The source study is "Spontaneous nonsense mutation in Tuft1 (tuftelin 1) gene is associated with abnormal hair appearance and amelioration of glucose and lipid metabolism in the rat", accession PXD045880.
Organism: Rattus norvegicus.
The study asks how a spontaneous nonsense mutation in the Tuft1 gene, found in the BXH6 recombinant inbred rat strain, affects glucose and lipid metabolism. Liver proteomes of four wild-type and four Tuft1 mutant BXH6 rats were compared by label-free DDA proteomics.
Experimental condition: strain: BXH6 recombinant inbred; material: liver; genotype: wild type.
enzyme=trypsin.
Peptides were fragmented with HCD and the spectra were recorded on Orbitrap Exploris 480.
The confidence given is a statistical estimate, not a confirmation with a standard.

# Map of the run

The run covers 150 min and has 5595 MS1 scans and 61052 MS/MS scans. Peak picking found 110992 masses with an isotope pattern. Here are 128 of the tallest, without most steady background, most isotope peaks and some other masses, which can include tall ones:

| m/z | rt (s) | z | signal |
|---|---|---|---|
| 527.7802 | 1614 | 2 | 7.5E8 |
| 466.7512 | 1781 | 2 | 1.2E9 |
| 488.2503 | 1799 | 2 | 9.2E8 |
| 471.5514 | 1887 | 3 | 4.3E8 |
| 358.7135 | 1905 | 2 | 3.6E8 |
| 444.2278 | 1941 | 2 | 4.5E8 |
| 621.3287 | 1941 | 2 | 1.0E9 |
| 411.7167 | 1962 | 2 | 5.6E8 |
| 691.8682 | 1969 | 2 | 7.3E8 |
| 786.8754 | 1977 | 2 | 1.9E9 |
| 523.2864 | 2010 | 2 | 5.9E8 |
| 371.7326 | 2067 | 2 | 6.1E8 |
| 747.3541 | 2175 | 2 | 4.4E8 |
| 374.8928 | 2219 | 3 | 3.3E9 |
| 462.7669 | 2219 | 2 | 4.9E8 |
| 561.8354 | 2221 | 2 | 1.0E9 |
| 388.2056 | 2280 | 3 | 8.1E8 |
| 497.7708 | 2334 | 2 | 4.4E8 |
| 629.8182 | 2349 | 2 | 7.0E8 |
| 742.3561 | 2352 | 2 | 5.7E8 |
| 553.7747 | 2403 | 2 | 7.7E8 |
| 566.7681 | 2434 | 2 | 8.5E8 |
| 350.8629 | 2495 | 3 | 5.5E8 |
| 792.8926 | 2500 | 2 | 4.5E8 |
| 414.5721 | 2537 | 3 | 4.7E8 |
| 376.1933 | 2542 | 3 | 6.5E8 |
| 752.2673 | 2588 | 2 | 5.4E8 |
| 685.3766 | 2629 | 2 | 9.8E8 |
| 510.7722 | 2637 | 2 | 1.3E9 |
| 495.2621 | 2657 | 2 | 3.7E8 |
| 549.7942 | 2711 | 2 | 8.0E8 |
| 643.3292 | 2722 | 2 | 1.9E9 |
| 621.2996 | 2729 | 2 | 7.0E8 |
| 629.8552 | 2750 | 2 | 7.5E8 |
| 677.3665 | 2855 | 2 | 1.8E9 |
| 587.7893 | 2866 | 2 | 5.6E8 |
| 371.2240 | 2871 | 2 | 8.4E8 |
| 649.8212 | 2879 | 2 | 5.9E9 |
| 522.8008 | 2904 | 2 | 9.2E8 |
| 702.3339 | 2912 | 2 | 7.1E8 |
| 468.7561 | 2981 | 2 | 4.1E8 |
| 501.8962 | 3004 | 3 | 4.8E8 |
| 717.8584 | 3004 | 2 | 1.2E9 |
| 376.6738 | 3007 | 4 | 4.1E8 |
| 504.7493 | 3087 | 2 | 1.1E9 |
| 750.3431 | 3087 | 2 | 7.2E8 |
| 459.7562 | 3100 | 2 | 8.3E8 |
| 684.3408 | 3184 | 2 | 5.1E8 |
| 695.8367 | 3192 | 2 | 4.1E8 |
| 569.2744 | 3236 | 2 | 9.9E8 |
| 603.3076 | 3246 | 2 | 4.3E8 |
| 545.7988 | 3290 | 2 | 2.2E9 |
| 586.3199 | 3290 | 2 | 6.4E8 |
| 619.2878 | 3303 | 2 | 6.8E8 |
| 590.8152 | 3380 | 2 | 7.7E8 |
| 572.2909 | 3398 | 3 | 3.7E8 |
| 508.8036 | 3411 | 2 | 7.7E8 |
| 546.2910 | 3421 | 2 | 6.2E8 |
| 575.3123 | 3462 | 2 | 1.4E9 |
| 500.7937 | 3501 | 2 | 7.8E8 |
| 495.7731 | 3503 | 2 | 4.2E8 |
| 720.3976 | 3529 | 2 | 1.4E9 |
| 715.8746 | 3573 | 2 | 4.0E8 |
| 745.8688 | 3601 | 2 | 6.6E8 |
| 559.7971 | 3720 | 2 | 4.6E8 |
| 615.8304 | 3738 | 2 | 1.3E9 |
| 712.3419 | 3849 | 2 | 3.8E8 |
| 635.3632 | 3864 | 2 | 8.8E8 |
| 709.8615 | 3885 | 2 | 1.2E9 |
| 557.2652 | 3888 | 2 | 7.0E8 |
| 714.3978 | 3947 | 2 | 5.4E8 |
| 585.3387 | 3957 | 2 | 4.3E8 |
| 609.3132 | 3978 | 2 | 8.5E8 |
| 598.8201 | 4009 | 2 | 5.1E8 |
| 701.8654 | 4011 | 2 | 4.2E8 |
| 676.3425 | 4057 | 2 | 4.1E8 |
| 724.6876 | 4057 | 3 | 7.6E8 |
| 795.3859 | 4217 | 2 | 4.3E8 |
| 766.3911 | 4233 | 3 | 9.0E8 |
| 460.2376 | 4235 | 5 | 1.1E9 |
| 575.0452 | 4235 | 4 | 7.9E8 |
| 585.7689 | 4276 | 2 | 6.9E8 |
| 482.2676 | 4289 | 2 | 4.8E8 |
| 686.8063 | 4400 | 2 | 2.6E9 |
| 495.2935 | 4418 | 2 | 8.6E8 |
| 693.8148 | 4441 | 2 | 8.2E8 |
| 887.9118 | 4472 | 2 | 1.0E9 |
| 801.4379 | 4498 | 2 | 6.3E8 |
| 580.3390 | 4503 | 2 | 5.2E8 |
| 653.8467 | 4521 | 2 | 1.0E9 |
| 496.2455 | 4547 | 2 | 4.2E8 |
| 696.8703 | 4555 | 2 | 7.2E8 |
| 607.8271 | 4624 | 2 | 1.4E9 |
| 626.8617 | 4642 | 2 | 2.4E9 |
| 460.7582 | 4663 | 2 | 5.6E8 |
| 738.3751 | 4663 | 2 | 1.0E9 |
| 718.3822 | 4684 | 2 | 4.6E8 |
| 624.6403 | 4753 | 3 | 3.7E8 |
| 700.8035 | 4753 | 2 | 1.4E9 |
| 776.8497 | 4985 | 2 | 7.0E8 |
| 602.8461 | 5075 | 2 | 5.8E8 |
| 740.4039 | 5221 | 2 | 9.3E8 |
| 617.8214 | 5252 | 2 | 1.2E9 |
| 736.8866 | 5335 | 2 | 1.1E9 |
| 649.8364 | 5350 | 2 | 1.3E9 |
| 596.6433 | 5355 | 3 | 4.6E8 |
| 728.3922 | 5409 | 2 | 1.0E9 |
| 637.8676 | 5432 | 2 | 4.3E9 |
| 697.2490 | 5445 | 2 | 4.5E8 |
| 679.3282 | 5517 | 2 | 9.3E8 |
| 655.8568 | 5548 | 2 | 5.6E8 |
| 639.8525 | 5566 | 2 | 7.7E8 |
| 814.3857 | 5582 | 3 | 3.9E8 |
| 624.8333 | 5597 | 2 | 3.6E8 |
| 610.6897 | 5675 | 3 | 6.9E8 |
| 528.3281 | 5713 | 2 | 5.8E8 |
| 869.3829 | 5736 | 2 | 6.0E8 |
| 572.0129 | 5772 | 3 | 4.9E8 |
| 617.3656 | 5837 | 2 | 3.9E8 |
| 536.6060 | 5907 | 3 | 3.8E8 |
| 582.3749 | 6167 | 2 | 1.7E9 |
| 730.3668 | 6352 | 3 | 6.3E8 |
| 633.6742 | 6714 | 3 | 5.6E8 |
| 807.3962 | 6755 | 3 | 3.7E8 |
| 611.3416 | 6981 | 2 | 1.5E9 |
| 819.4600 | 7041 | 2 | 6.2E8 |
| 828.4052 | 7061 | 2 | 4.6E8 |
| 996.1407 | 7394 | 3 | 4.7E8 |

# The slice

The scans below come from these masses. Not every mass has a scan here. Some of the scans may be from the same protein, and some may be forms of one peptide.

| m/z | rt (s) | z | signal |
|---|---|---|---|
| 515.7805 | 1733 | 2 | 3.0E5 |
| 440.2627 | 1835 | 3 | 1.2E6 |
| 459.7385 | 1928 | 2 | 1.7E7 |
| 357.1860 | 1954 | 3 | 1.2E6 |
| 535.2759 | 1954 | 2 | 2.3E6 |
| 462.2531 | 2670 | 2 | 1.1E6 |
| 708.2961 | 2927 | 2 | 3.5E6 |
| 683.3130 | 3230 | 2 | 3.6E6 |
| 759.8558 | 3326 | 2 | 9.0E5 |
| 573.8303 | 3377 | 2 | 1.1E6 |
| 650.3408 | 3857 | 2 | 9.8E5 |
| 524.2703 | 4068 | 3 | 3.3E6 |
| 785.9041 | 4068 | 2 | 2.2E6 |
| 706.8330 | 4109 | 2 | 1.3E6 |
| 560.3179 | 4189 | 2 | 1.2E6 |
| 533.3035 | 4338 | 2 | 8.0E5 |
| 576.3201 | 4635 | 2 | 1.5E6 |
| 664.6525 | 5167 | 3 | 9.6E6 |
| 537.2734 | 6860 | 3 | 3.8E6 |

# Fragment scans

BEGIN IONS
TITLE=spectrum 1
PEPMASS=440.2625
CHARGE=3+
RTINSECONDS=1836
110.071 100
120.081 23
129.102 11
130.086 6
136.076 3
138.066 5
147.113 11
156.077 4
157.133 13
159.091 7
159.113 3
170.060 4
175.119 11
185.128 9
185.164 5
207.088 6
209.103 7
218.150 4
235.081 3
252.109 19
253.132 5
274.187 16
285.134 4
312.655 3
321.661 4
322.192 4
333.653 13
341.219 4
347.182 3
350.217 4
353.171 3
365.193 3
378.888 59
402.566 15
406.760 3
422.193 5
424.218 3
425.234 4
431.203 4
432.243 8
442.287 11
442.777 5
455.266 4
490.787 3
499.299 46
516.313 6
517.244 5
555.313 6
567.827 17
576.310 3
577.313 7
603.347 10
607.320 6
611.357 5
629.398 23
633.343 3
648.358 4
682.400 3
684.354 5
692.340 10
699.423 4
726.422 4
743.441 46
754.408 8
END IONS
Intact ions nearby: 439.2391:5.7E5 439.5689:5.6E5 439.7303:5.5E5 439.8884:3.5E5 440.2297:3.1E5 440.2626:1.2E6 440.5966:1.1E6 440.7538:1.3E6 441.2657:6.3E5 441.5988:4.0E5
Explained peaks:
110.07 → imm(H)
378.89 → y10^3
499.30 → y9^2
567.83 → y10^2
402.57 → y11^3
157.13 → a2
175.12 → y1
603.35 → y11^2
185.13 → b2
611.36 → y5-17
350.22 → y6^2
699.42 → y6
406.76 → y7^2
682.40 → y6-17
490.79 → y9-17^2
Likeliest peptide: LAHNAIASLRPR
Estimated confidence: very strong
Probable second peptide in the scan: HNLIEVR (2+), giving b2 252.11, y2 274.19, b3 365.19, y4 516.31, b5 607.32, y5 629.40, y6 743.44

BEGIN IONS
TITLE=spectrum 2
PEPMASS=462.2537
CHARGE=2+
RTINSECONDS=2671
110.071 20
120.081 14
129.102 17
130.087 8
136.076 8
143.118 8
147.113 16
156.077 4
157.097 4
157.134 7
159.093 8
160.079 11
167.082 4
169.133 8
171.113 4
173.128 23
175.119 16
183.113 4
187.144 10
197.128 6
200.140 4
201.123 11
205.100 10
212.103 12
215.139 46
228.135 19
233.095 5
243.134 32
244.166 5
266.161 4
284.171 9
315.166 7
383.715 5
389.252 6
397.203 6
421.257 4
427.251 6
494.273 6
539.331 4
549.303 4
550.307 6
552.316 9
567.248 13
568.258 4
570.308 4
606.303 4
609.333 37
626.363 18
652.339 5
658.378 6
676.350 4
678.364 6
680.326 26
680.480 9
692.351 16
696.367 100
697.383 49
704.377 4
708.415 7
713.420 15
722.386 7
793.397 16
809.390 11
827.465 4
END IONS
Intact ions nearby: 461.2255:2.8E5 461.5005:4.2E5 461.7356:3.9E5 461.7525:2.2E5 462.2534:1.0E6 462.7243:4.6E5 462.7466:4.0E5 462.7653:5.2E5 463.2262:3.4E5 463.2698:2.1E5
Explained peaks:
696.37 → y6
609.33 → y5
228.14 → b3
175.12 → y1
552.32 → y4
136.08 → imm(Y)
315.17 → b4
389.25 → y3
200.14 → a3
Likeliest peptide: GGISGYTLR
Estimated confidence: very strong

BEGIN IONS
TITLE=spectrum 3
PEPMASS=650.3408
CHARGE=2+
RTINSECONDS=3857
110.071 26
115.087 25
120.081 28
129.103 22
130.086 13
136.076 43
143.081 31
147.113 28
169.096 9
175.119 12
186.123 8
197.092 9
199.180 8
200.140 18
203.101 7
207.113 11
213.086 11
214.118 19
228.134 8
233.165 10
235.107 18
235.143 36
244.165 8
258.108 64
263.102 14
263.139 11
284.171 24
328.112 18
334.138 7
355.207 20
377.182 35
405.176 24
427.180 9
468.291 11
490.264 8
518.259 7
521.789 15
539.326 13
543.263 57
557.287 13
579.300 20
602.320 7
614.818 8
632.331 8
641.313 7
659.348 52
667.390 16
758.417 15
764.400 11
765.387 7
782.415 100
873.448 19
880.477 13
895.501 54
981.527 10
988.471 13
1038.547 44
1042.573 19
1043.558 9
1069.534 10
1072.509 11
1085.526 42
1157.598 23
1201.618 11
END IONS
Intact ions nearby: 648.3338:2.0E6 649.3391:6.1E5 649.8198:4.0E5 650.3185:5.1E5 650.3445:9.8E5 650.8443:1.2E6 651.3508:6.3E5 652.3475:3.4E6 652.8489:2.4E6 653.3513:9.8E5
Explained peaks:
782.42 → y7
258.11 → b3
895.50 → y8
377.18 → a4
143.08 → b2
120.08 → imm(F)
147.11 → y1
110.07 → imm(H)
115.09 → a2
405.18 → b4
284.17 → y2
1157.60 → y10
129.10 → y1-18
579.30 → y10^2
355.21 → y3
1042.57 → y9
235.11 → internal DF-28
667.39 → y6
521.79 → y9^2
263.10 → internal DF
130.09 → y1-17
539.33 → y5
468.29 → y4
764.40 → y7-18
614.82 → y11^2
490.26 → a5
765.39 → y7-17
334.14 → internal ADF
518.26 → b5
Likeliest peptide: AADFIDQALAHK
Estimated confidence: very strong

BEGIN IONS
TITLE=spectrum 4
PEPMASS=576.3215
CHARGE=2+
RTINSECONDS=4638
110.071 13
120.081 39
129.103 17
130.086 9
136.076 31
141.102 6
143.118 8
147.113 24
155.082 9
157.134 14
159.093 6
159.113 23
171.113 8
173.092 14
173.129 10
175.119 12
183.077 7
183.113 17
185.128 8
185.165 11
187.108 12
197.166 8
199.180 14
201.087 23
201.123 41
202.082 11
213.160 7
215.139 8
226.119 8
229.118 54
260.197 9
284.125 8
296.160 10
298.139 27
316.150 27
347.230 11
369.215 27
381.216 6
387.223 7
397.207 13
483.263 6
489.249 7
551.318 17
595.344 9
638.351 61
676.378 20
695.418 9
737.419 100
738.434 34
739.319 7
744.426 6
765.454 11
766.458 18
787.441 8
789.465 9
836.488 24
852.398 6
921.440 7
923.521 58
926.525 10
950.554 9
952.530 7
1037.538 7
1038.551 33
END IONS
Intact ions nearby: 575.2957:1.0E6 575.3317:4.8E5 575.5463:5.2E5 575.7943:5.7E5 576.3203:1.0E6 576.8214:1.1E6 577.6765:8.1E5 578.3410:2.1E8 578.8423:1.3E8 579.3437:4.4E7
Explained peaks:
737.42 → y7
638.35 → y6
923.52 → y9
229.12 → b2
201.12 → a2
120.08 → imm(F)
1038.55 → y10
298.14 → b3-18
316.15 → b3
369.22 → y7^2
147.11 → y1
836.49 → y8
159.11 → internal SV-28
129.10 → y1-18
551.32 → y5
397.21 → b4-18
187.11 → internal SV
347.23 → y3
260.20 → y2
130.09 → y1-17
Likeliest peptide: LDSVVSGFSLK
Estimated confidence: very strong

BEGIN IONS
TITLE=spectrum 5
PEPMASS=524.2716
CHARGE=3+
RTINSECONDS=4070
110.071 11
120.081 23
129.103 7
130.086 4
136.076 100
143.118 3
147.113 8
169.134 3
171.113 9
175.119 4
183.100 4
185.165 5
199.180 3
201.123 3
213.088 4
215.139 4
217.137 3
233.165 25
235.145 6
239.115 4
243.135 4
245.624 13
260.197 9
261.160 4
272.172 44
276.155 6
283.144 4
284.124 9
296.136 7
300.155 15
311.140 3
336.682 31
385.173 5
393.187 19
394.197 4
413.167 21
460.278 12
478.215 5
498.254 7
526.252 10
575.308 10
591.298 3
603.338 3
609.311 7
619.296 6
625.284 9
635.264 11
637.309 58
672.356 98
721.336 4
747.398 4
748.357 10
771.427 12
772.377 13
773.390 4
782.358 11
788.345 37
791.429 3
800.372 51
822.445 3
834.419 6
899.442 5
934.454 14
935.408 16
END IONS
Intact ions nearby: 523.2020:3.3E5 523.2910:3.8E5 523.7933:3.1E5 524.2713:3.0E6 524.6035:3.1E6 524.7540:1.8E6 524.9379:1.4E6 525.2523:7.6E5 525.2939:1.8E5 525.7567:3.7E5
Explained peaks:
136.08 → imm(Y)
672.36 → y6
637.31 → b6
800.37 → b7
336.68 → y6^2
120.08 → imm(F)
413.17 → internal PDAE
393.19 → b4
772.38 → a7
245.62 → b5^2
771.43 → y7
460.28 → y4
110.07 → imm(H)
782.36 → b7-18
575.31 → y5
526.25 → internal PDAEL
260.20 → y2
284.12 → internal PDA
147.11 → y1
296.14 → b3
129.10 → y1-18
609.31 → a6
619.30 → b6-18
899.44 → b8
283.14 → internal FY-28
215.14 → internal EL-28
130.09 → y1-17
243.14 → internal EL
239.12 → b2
213.09 → internal PD
311.14 → internal FY
Likeliest peptide: HTGPPFYVPDAELK
Estimated confidence: very strong
Probable second peptide in the scan: LFYFSDEK (2+), giving b2 261.16, y2 276.16, y4 478.22, y5 625.28, y6 788.35, y7 935.41

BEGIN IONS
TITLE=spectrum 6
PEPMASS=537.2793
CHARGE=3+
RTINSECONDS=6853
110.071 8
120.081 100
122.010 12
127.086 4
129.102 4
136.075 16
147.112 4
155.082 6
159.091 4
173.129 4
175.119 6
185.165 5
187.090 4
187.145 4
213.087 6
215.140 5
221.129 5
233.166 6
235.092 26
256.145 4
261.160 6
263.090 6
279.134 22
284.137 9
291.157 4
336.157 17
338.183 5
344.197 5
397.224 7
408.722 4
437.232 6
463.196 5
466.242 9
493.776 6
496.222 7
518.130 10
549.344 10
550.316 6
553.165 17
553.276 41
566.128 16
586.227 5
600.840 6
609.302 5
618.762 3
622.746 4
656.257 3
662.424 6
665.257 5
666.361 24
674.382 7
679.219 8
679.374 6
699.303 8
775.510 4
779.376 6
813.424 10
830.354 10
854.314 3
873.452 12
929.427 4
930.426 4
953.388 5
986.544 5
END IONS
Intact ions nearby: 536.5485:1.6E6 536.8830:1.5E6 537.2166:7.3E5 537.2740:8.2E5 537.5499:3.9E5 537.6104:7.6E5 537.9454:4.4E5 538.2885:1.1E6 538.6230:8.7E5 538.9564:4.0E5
Explained peaks:
120.08 → imm(F)
235.09 → a2
136.08 → imm(Y)
122.01 → a1
873.45 → y7
110.07 → imm(H)
674.38 → y11^2
437.23 → y7^2
175.12 → y1
493.78 → y8^2
679.37 → y5
550.32 → y9^2
263.09 → b2
600.84 → y10^2
986.54 → y8
408.72 → y6^2
Likeliest peptide: C[Methylthio]LFTLLGHLDYIR
Estimated confidence: very strong

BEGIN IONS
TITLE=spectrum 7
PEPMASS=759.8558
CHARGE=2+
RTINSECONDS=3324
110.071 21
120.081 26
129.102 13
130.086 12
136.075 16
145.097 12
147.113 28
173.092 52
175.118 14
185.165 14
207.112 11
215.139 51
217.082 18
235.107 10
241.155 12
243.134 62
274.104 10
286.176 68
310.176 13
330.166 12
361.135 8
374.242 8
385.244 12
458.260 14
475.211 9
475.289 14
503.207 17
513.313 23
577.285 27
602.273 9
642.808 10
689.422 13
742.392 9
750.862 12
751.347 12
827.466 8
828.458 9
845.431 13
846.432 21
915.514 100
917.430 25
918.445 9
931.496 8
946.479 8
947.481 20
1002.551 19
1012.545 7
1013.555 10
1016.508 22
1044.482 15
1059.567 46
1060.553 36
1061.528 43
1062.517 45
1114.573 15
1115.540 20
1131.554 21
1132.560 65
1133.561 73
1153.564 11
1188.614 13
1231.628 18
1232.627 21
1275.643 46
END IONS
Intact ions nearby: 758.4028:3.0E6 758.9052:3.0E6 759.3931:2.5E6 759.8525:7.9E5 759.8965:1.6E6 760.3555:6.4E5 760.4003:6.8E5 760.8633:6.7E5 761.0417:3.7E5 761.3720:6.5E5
Explained peaks:
147.11 → y1
577.29 → y10^2
120.08 → imm(F)
917.43 → y8
1016.51 → y9
110.07 → imm(H)
503.21 → b4
136.08 → imm(Y)
310.18 → y2
129.10 → y1-18
130.09 → y1-17
751.35 → parent-17^2
1153.56 → y10
207.11 → a2
642.81 → y11^2
235.11 → b2
602.27 → b5
475.21 → a4
Likeliest peptide: SFMHVNTSASFYK
Estimated confidence: very strong
Probable second peptide in the scan: LESEGSPETLTNLK (2+), giving b2 243.13, b3 330.17, y3 374.24, y4 475.29, y6 689.42, y8 915.51, y9 1002.55, y10 1059.57, y11 1188.61, y12 1275.64

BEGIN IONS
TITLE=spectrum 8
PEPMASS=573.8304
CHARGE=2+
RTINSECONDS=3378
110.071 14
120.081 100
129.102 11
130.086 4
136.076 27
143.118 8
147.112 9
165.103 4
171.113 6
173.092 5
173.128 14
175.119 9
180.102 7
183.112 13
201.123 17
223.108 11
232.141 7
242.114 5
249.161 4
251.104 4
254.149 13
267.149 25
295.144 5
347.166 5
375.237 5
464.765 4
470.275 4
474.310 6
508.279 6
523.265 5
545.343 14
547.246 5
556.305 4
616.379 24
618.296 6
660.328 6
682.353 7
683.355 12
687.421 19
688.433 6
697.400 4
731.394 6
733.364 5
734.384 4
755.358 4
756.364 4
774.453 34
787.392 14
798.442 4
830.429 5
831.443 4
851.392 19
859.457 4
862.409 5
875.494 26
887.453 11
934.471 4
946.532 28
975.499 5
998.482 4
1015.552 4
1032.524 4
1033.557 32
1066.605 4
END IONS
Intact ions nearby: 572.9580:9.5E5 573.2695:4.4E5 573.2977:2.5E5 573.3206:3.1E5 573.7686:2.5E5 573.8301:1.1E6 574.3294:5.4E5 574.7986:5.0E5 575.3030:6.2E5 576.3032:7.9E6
Explained peaks:
774.45 → y8
1033.56 → y11
946.53 → y10
875.49 → y9
616.38 → y6
687.42 → y7
201.12 → b2
545.34 → y5
173.13 → a2
183.11 → b2-18
254.15 → b3-18
175.12 → y1
474.31 → y4
508.28 → y11-18^2
375.24 → y3
1015.55 → y11-18
464.77 → y10-18^2
Likeliest peptide: ISATSAAAVLSR
Estimated confidence: very strong

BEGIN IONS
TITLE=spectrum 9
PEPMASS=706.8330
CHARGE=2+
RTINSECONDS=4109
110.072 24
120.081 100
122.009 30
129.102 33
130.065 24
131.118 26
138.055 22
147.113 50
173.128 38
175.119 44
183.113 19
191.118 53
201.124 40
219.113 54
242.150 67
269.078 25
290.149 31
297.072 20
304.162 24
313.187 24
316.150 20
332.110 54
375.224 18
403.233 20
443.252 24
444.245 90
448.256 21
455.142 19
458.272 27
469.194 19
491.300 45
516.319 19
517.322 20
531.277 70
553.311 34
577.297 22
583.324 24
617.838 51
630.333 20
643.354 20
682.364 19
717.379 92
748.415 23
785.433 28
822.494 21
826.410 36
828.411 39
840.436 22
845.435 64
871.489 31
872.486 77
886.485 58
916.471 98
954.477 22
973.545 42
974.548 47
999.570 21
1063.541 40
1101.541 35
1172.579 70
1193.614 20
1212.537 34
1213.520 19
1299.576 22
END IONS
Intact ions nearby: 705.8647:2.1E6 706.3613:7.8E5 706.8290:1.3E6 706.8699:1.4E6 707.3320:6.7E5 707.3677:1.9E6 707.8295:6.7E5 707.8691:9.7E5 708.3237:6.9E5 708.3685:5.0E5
Explained peaks:
120.08 → imm(F)
916.47 → y9
717.38 → y7
444.25 → y4
531.28 → y5
845.44 → y8
332.11 → b3-18
147.11 → y1
201.12 → b2
1063.54 → y10
828.41 → y8-17
173.13 → a2
1212.54 → y11
129.10 → y1-18
1299.58 → y12
183.11 → b2-18
455.14 → internal SC[Methylthio]FA
Likeliest peptide: LSC[Methylthio]FAQSVSPAEK
Estimated confidence: very strong
Probable second peptide in the scan: LQAFQGYQVTMK (2+), giving b2 242.15, b3 313.19, y7 826.41, y9 1101.54, y10 1172.58

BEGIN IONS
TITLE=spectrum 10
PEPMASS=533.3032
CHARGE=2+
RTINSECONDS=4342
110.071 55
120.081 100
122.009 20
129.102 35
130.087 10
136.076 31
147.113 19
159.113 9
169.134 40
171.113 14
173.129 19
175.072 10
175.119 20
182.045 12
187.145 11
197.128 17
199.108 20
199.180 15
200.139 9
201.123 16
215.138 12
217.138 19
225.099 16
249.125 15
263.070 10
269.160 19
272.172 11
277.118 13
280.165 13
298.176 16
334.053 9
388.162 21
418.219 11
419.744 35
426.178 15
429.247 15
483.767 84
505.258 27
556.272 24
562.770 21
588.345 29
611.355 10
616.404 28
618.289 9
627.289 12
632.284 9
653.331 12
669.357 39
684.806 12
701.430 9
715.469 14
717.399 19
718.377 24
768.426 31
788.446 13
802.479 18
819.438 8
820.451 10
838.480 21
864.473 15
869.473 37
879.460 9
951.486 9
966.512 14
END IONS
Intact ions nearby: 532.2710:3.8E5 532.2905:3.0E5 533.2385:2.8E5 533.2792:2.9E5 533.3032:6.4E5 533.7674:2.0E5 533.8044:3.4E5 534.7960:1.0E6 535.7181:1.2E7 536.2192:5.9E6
Explained peaks:
483.77 → y9^2
110.07 → imm(H)
169.13 → a2
669.36 → y6
869.47 → y8
768.43 → y7
556.27 → y5
269.16 → y2
197.13 → b2
298.18 → b3
280.17 → b3-18
Likeliest peptide: VPTVLSEAHL
Estimated confidence: very strong

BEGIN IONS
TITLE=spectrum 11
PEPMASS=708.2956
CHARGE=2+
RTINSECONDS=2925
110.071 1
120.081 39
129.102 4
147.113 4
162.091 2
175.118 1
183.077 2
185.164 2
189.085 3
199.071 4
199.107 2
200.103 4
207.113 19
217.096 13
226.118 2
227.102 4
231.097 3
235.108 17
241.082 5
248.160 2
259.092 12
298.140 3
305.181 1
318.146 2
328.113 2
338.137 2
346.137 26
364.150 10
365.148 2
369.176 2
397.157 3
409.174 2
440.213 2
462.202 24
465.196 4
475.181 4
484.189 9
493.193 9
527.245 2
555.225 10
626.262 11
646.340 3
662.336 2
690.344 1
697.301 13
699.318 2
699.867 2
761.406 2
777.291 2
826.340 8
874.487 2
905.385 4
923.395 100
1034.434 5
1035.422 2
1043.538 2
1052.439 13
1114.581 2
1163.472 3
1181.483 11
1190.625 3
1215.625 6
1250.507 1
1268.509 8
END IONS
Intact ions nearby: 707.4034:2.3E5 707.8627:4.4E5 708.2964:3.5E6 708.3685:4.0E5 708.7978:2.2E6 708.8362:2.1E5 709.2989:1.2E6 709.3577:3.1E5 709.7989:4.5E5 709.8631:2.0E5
Explained peaks:
923.40 → y9
120.08 → imm(F)
346.14 → b3-18
462.20 → y9^2
207.11 → a2
235.11 → b2
1052.44 → y10
697.30 → y7
217.10 → b2-18
259.09 → internal EE
626.26 → y6
1181.48 → y11
555.23 → y5
364.15 → b3
493.19 → b4
484.19 → y4
1268.51 → y12
826.34 → y8
1034.43 → y10-18
241.08 → internal EE-18
465.20 → a4
129.10 → y1-18
475.18 → b4-18
147.11 → y1
227.10 → internal EP
905.39 → y9-18
298.14 → internal PEA
397.16 → y3
231.10 → internal EE-28
1163.47 → y11-18
248.16 → y2
527.25 → internal PEAAAS
369.18 → internal PEAA
440.21 → internal PEAAA
199.11 → internal EP-28
1250.51 → y12-18
Likeliest peptide: FSEEPEAAASC[Methylthio]TK
Estimated confidence: very strong

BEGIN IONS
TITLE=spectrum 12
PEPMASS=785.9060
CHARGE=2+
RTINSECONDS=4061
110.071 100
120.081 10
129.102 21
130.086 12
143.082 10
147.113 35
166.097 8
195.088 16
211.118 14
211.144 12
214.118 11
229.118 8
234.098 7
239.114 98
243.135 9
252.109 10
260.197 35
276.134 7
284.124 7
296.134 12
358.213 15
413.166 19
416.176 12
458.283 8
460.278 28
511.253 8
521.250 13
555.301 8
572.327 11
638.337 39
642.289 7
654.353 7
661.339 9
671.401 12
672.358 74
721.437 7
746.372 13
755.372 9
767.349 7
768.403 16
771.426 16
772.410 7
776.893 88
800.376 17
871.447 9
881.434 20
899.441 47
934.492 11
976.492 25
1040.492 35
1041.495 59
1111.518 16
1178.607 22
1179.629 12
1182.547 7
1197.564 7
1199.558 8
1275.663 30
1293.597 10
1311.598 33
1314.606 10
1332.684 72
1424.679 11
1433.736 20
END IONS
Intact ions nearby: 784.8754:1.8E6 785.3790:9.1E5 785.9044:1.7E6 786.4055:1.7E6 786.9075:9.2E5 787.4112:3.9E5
The same neutral mass as scan 5, in a different charge state and at about the same time. Recurring here: that scan's b3, b7, b8, y1, y2, y4, y6 and y7.
Explained peaks:
110.07 → imm(H)
239.11 → b2
776.89 → parent-18^2
672.36 → y6
1332.68 → y12
899.44 → b8
638.34 → y11^2
260.20 → y2
147.11 → y1
1311.60 → b12
1275.66 → y11
460.28 → y4
1178.61 → y10
129.10 → y1-18
1433.74 → y13
881.43 → b8-18
413.17 → internal PDAE
800.38 → b7
1111.52 → b10
771.43 → y7
211.12 → a2
296.13 → b3
130.09 → y1-17
1424.68 → b13
934.49 → y8
1293.60 → b12-18
120.08 → imm(F)
243.14 → internal EL
871.45 → a8
654.35 → y6-18
284.12 → internal PDA
1182.55 → b11
Likeliest peptide: HTGPPFYVPDAELK
Estimated confidence: very strong

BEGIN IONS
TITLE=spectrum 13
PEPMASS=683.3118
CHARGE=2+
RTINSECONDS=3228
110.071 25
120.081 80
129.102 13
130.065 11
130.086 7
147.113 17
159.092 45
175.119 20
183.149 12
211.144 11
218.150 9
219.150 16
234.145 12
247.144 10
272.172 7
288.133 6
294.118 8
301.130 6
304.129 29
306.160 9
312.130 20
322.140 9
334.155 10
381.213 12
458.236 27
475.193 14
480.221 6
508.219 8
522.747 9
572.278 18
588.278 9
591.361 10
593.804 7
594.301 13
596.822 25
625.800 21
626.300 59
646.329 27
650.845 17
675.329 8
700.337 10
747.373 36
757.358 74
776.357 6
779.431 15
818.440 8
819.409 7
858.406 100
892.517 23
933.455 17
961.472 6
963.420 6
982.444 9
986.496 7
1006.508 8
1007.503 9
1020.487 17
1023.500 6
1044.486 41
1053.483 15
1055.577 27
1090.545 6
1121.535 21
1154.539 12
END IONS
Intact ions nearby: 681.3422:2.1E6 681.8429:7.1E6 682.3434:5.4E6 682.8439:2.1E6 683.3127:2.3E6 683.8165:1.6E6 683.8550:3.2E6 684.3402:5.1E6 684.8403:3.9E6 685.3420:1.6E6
Explained peaks:
858.41 → y8
120.08 → imm(F)
757.36 → y7
159.09 → imm(W)
1044.49 → y9
304.13 → b3-18
458.24 → y4
175.12 → y1
572.28 → y5
700.34 → y6
334.16 → internal FW
522.75 → y9^2
322.14 → b3
306.16 → internal FW-28
508.22 → b4
480.22 → a4
288.13 → internal WT
Likeliest peptide: SSFWTGQNPADR
Estimated confidence: very strong

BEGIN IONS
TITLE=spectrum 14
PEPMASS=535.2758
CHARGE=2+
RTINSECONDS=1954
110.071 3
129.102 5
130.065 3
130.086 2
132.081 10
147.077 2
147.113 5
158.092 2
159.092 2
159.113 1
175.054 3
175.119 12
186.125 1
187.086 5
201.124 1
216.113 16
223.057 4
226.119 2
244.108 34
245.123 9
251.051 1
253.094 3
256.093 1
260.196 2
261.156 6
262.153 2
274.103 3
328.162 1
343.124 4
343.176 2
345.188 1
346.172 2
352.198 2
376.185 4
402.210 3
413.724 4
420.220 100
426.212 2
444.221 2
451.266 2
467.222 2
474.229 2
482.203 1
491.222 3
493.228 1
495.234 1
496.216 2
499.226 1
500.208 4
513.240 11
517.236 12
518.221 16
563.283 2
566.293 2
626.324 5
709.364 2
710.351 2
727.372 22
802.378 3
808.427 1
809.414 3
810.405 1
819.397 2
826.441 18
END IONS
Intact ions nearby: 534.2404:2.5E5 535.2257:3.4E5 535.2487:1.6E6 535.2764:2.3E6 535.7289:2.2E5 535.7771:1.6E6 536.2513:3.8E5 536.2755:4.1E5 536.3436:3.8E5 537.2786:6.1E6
Explained peaks:
244.11 → b2
727.37 → y6
826.44 → y7
216.11 → a2
513.24 → y4
261.16 → y2
626.32 → y5
147.11 → y1
129.10 → y1-18
413.72 → y7^2
376.19 → y3
809.41 → y7-17
110.07 → imm(H)
343.18 → b3
467.22 → internal TIHD
709.36 → y6-18
710.35 → y6-17
352.20 → internal TIH
159.09 → imm(W)
496.22 → y4-17
426.21 → b4-18
130.09 → y1-17
451.27 → internal VTIH
444.22 → b4
495.23 → y4-18
808.43 → y7-18
Likeliest peptide: GWVTIHDNK
Estimated confidence: very strong

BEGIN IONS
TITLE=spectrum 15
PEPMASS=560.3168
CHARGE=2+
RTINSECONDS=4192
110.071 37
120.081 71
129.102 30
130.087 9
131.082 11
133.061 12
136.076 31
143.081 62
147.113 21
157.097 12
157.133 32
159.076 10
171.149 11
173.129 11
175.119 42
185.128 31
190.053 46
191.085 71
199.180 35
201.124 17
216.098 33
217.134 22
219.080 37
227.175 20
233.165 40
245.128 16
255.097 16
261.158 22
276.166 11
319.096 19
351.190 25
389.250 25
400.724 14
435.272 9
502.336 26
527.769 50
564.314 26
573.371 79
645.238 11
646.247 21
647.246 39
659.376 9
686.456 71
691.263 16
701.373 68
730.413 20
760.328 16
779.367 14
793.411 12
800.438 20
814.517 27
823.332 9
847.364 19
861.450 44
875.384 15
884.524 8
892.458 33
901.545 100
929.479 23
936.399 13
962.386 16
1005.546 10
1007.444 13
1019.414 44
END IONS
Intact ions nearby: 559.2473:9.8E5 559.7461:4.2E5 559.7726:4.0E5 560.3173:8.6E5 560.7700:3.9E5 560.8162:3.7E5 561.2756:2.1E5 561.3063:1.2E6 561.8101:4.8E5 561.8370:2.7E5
Explained peaks:
901.55 → y8
573.37 → y5
686.46 → y6
191.09 → a2
175.12 → y1
219.08 → b2
814.52 → y7
502.34 → y4
389.25 → y3
276.17 → y2
884.52 → y8-17
Likeliest peptide: SMSQLAILTR
Estimated confidence: very strong

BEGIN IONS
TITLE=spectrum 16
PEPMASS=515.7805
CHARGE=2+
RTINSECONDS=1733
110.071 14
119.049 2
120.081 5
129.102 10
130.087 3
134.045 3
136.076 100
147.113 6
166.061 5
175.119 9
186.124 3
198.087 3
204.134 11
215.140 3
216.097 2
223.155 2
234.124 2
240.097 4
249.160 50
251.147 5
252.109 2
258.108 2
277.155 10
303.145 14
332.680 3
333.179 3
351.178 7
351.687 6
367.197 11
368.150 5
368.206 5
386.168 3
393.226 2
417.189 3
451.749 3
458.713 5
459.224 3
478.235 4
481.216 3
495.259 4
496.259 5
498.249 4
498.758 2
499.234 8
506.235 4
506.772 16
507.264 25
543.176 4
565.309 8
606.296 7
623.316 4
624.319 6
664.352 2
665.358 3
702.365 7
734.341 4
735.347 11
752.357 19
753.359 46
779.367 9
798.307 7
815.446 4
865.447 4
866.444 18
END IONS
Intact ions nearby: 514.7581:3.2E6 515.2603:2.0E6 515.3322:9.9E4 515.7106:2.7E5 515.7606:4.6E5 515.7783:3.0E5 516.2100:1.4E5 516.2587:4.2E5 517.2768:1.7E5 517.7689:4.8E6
Explained peaks:
136.08 → imm(Y)
507.26 → parent-17^2
506.77 → parent-18^2
110.07 → imm(H)
175.12 → y1
565.31 → y4
702.37 → y5
351.69 → y5^2
815.45 → y6
198.09 → b2-18
451.75 → y7^2
216.10 → b2
Likeliest peptide: QSLHNYLR
Estimated confidence: strong
Probable second peptide in the scan: YLEQQYGK (2+), giving y1 147.11, y2 204.13, b2 277.16, y3 367.20, y4 495.26, y5 623.32, y6 752.36

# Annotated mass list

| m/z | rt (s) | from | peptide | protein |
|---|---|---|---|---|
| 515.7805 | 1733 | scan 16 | QSLHNYLR | Nop56 |
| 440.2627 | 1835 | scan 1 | LAHNAIASLRPR | Igfals |
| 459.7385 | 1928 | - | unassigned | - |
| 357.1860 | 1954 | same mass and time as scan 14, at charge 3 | GWVTIHDNK | Abca8a |
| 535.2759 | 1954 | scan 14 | GWVTIHDNK | Abca8a |
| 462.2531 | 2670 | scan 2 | GGISGYTLR | F11 |
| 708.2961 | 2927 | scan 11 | FSEEPEAAASC[Methylthio]TK | Nop56 |
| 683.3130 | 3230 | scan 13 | SSFWTGQNPADR | Abca8a |
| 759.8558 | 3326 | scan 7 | SFMHVNTSASFYK | Dusp3 |
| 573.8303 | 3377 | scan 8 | ISATSAAAVLSR | Gatad2a |
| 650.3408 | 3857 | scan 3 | AADFIDQALAHK | Dusp3 |
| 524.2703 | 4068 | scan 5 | HTGPPFYVPDAELK | Tpmt |
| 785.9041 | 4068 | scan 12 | HTGPPFYVPDAELK | Tpmt |
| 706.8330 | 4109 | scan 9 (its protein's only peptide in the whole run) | LSC[Methylthio]FAQSVSPAEK | Fscn1 (rests on one peptide) |
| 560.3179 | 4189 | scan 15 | SMSQLAILTR | Usp47 |
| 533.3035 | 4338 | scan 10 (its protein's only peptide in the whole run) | VPTVLSEAHL | Flvcr2 (rests on one peptide) |
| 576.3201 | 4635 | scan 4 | LDSVVSGFSLK | F11 |
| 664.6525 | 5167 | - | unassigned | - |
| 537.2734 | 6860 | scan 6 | C[Methylthio]LFTLLGHLDYIR | Copa |

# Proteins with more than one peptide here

- Scans 2 and 4: 2 peptides of Coagulation factor XI (F11, A0A0G2K4I9). These scans cover residues 181-191 and 364-372 of its 590 residues.
- Scans 3 and 7: 2 peptides of Dual specificity protein phosphatase (Dusp3, A0ABK0LDS2). These scans cover residues 93-105 and 131-142 of its 212 residues.
- Scans 11 and 16: 2 peptides of Nucleolar protein 56 (Nop56, F7FCF9). These scans cover residues 279-286 and 560-572 of its 588 residues.
- Scans 13 and 14: 2 peptides of ATP-binding cassette, subfamily A (ABC1), member 8a (Abca8a, D3ZCF8). These scans cover residues 446-457 and 544-552 of its 1624 residues.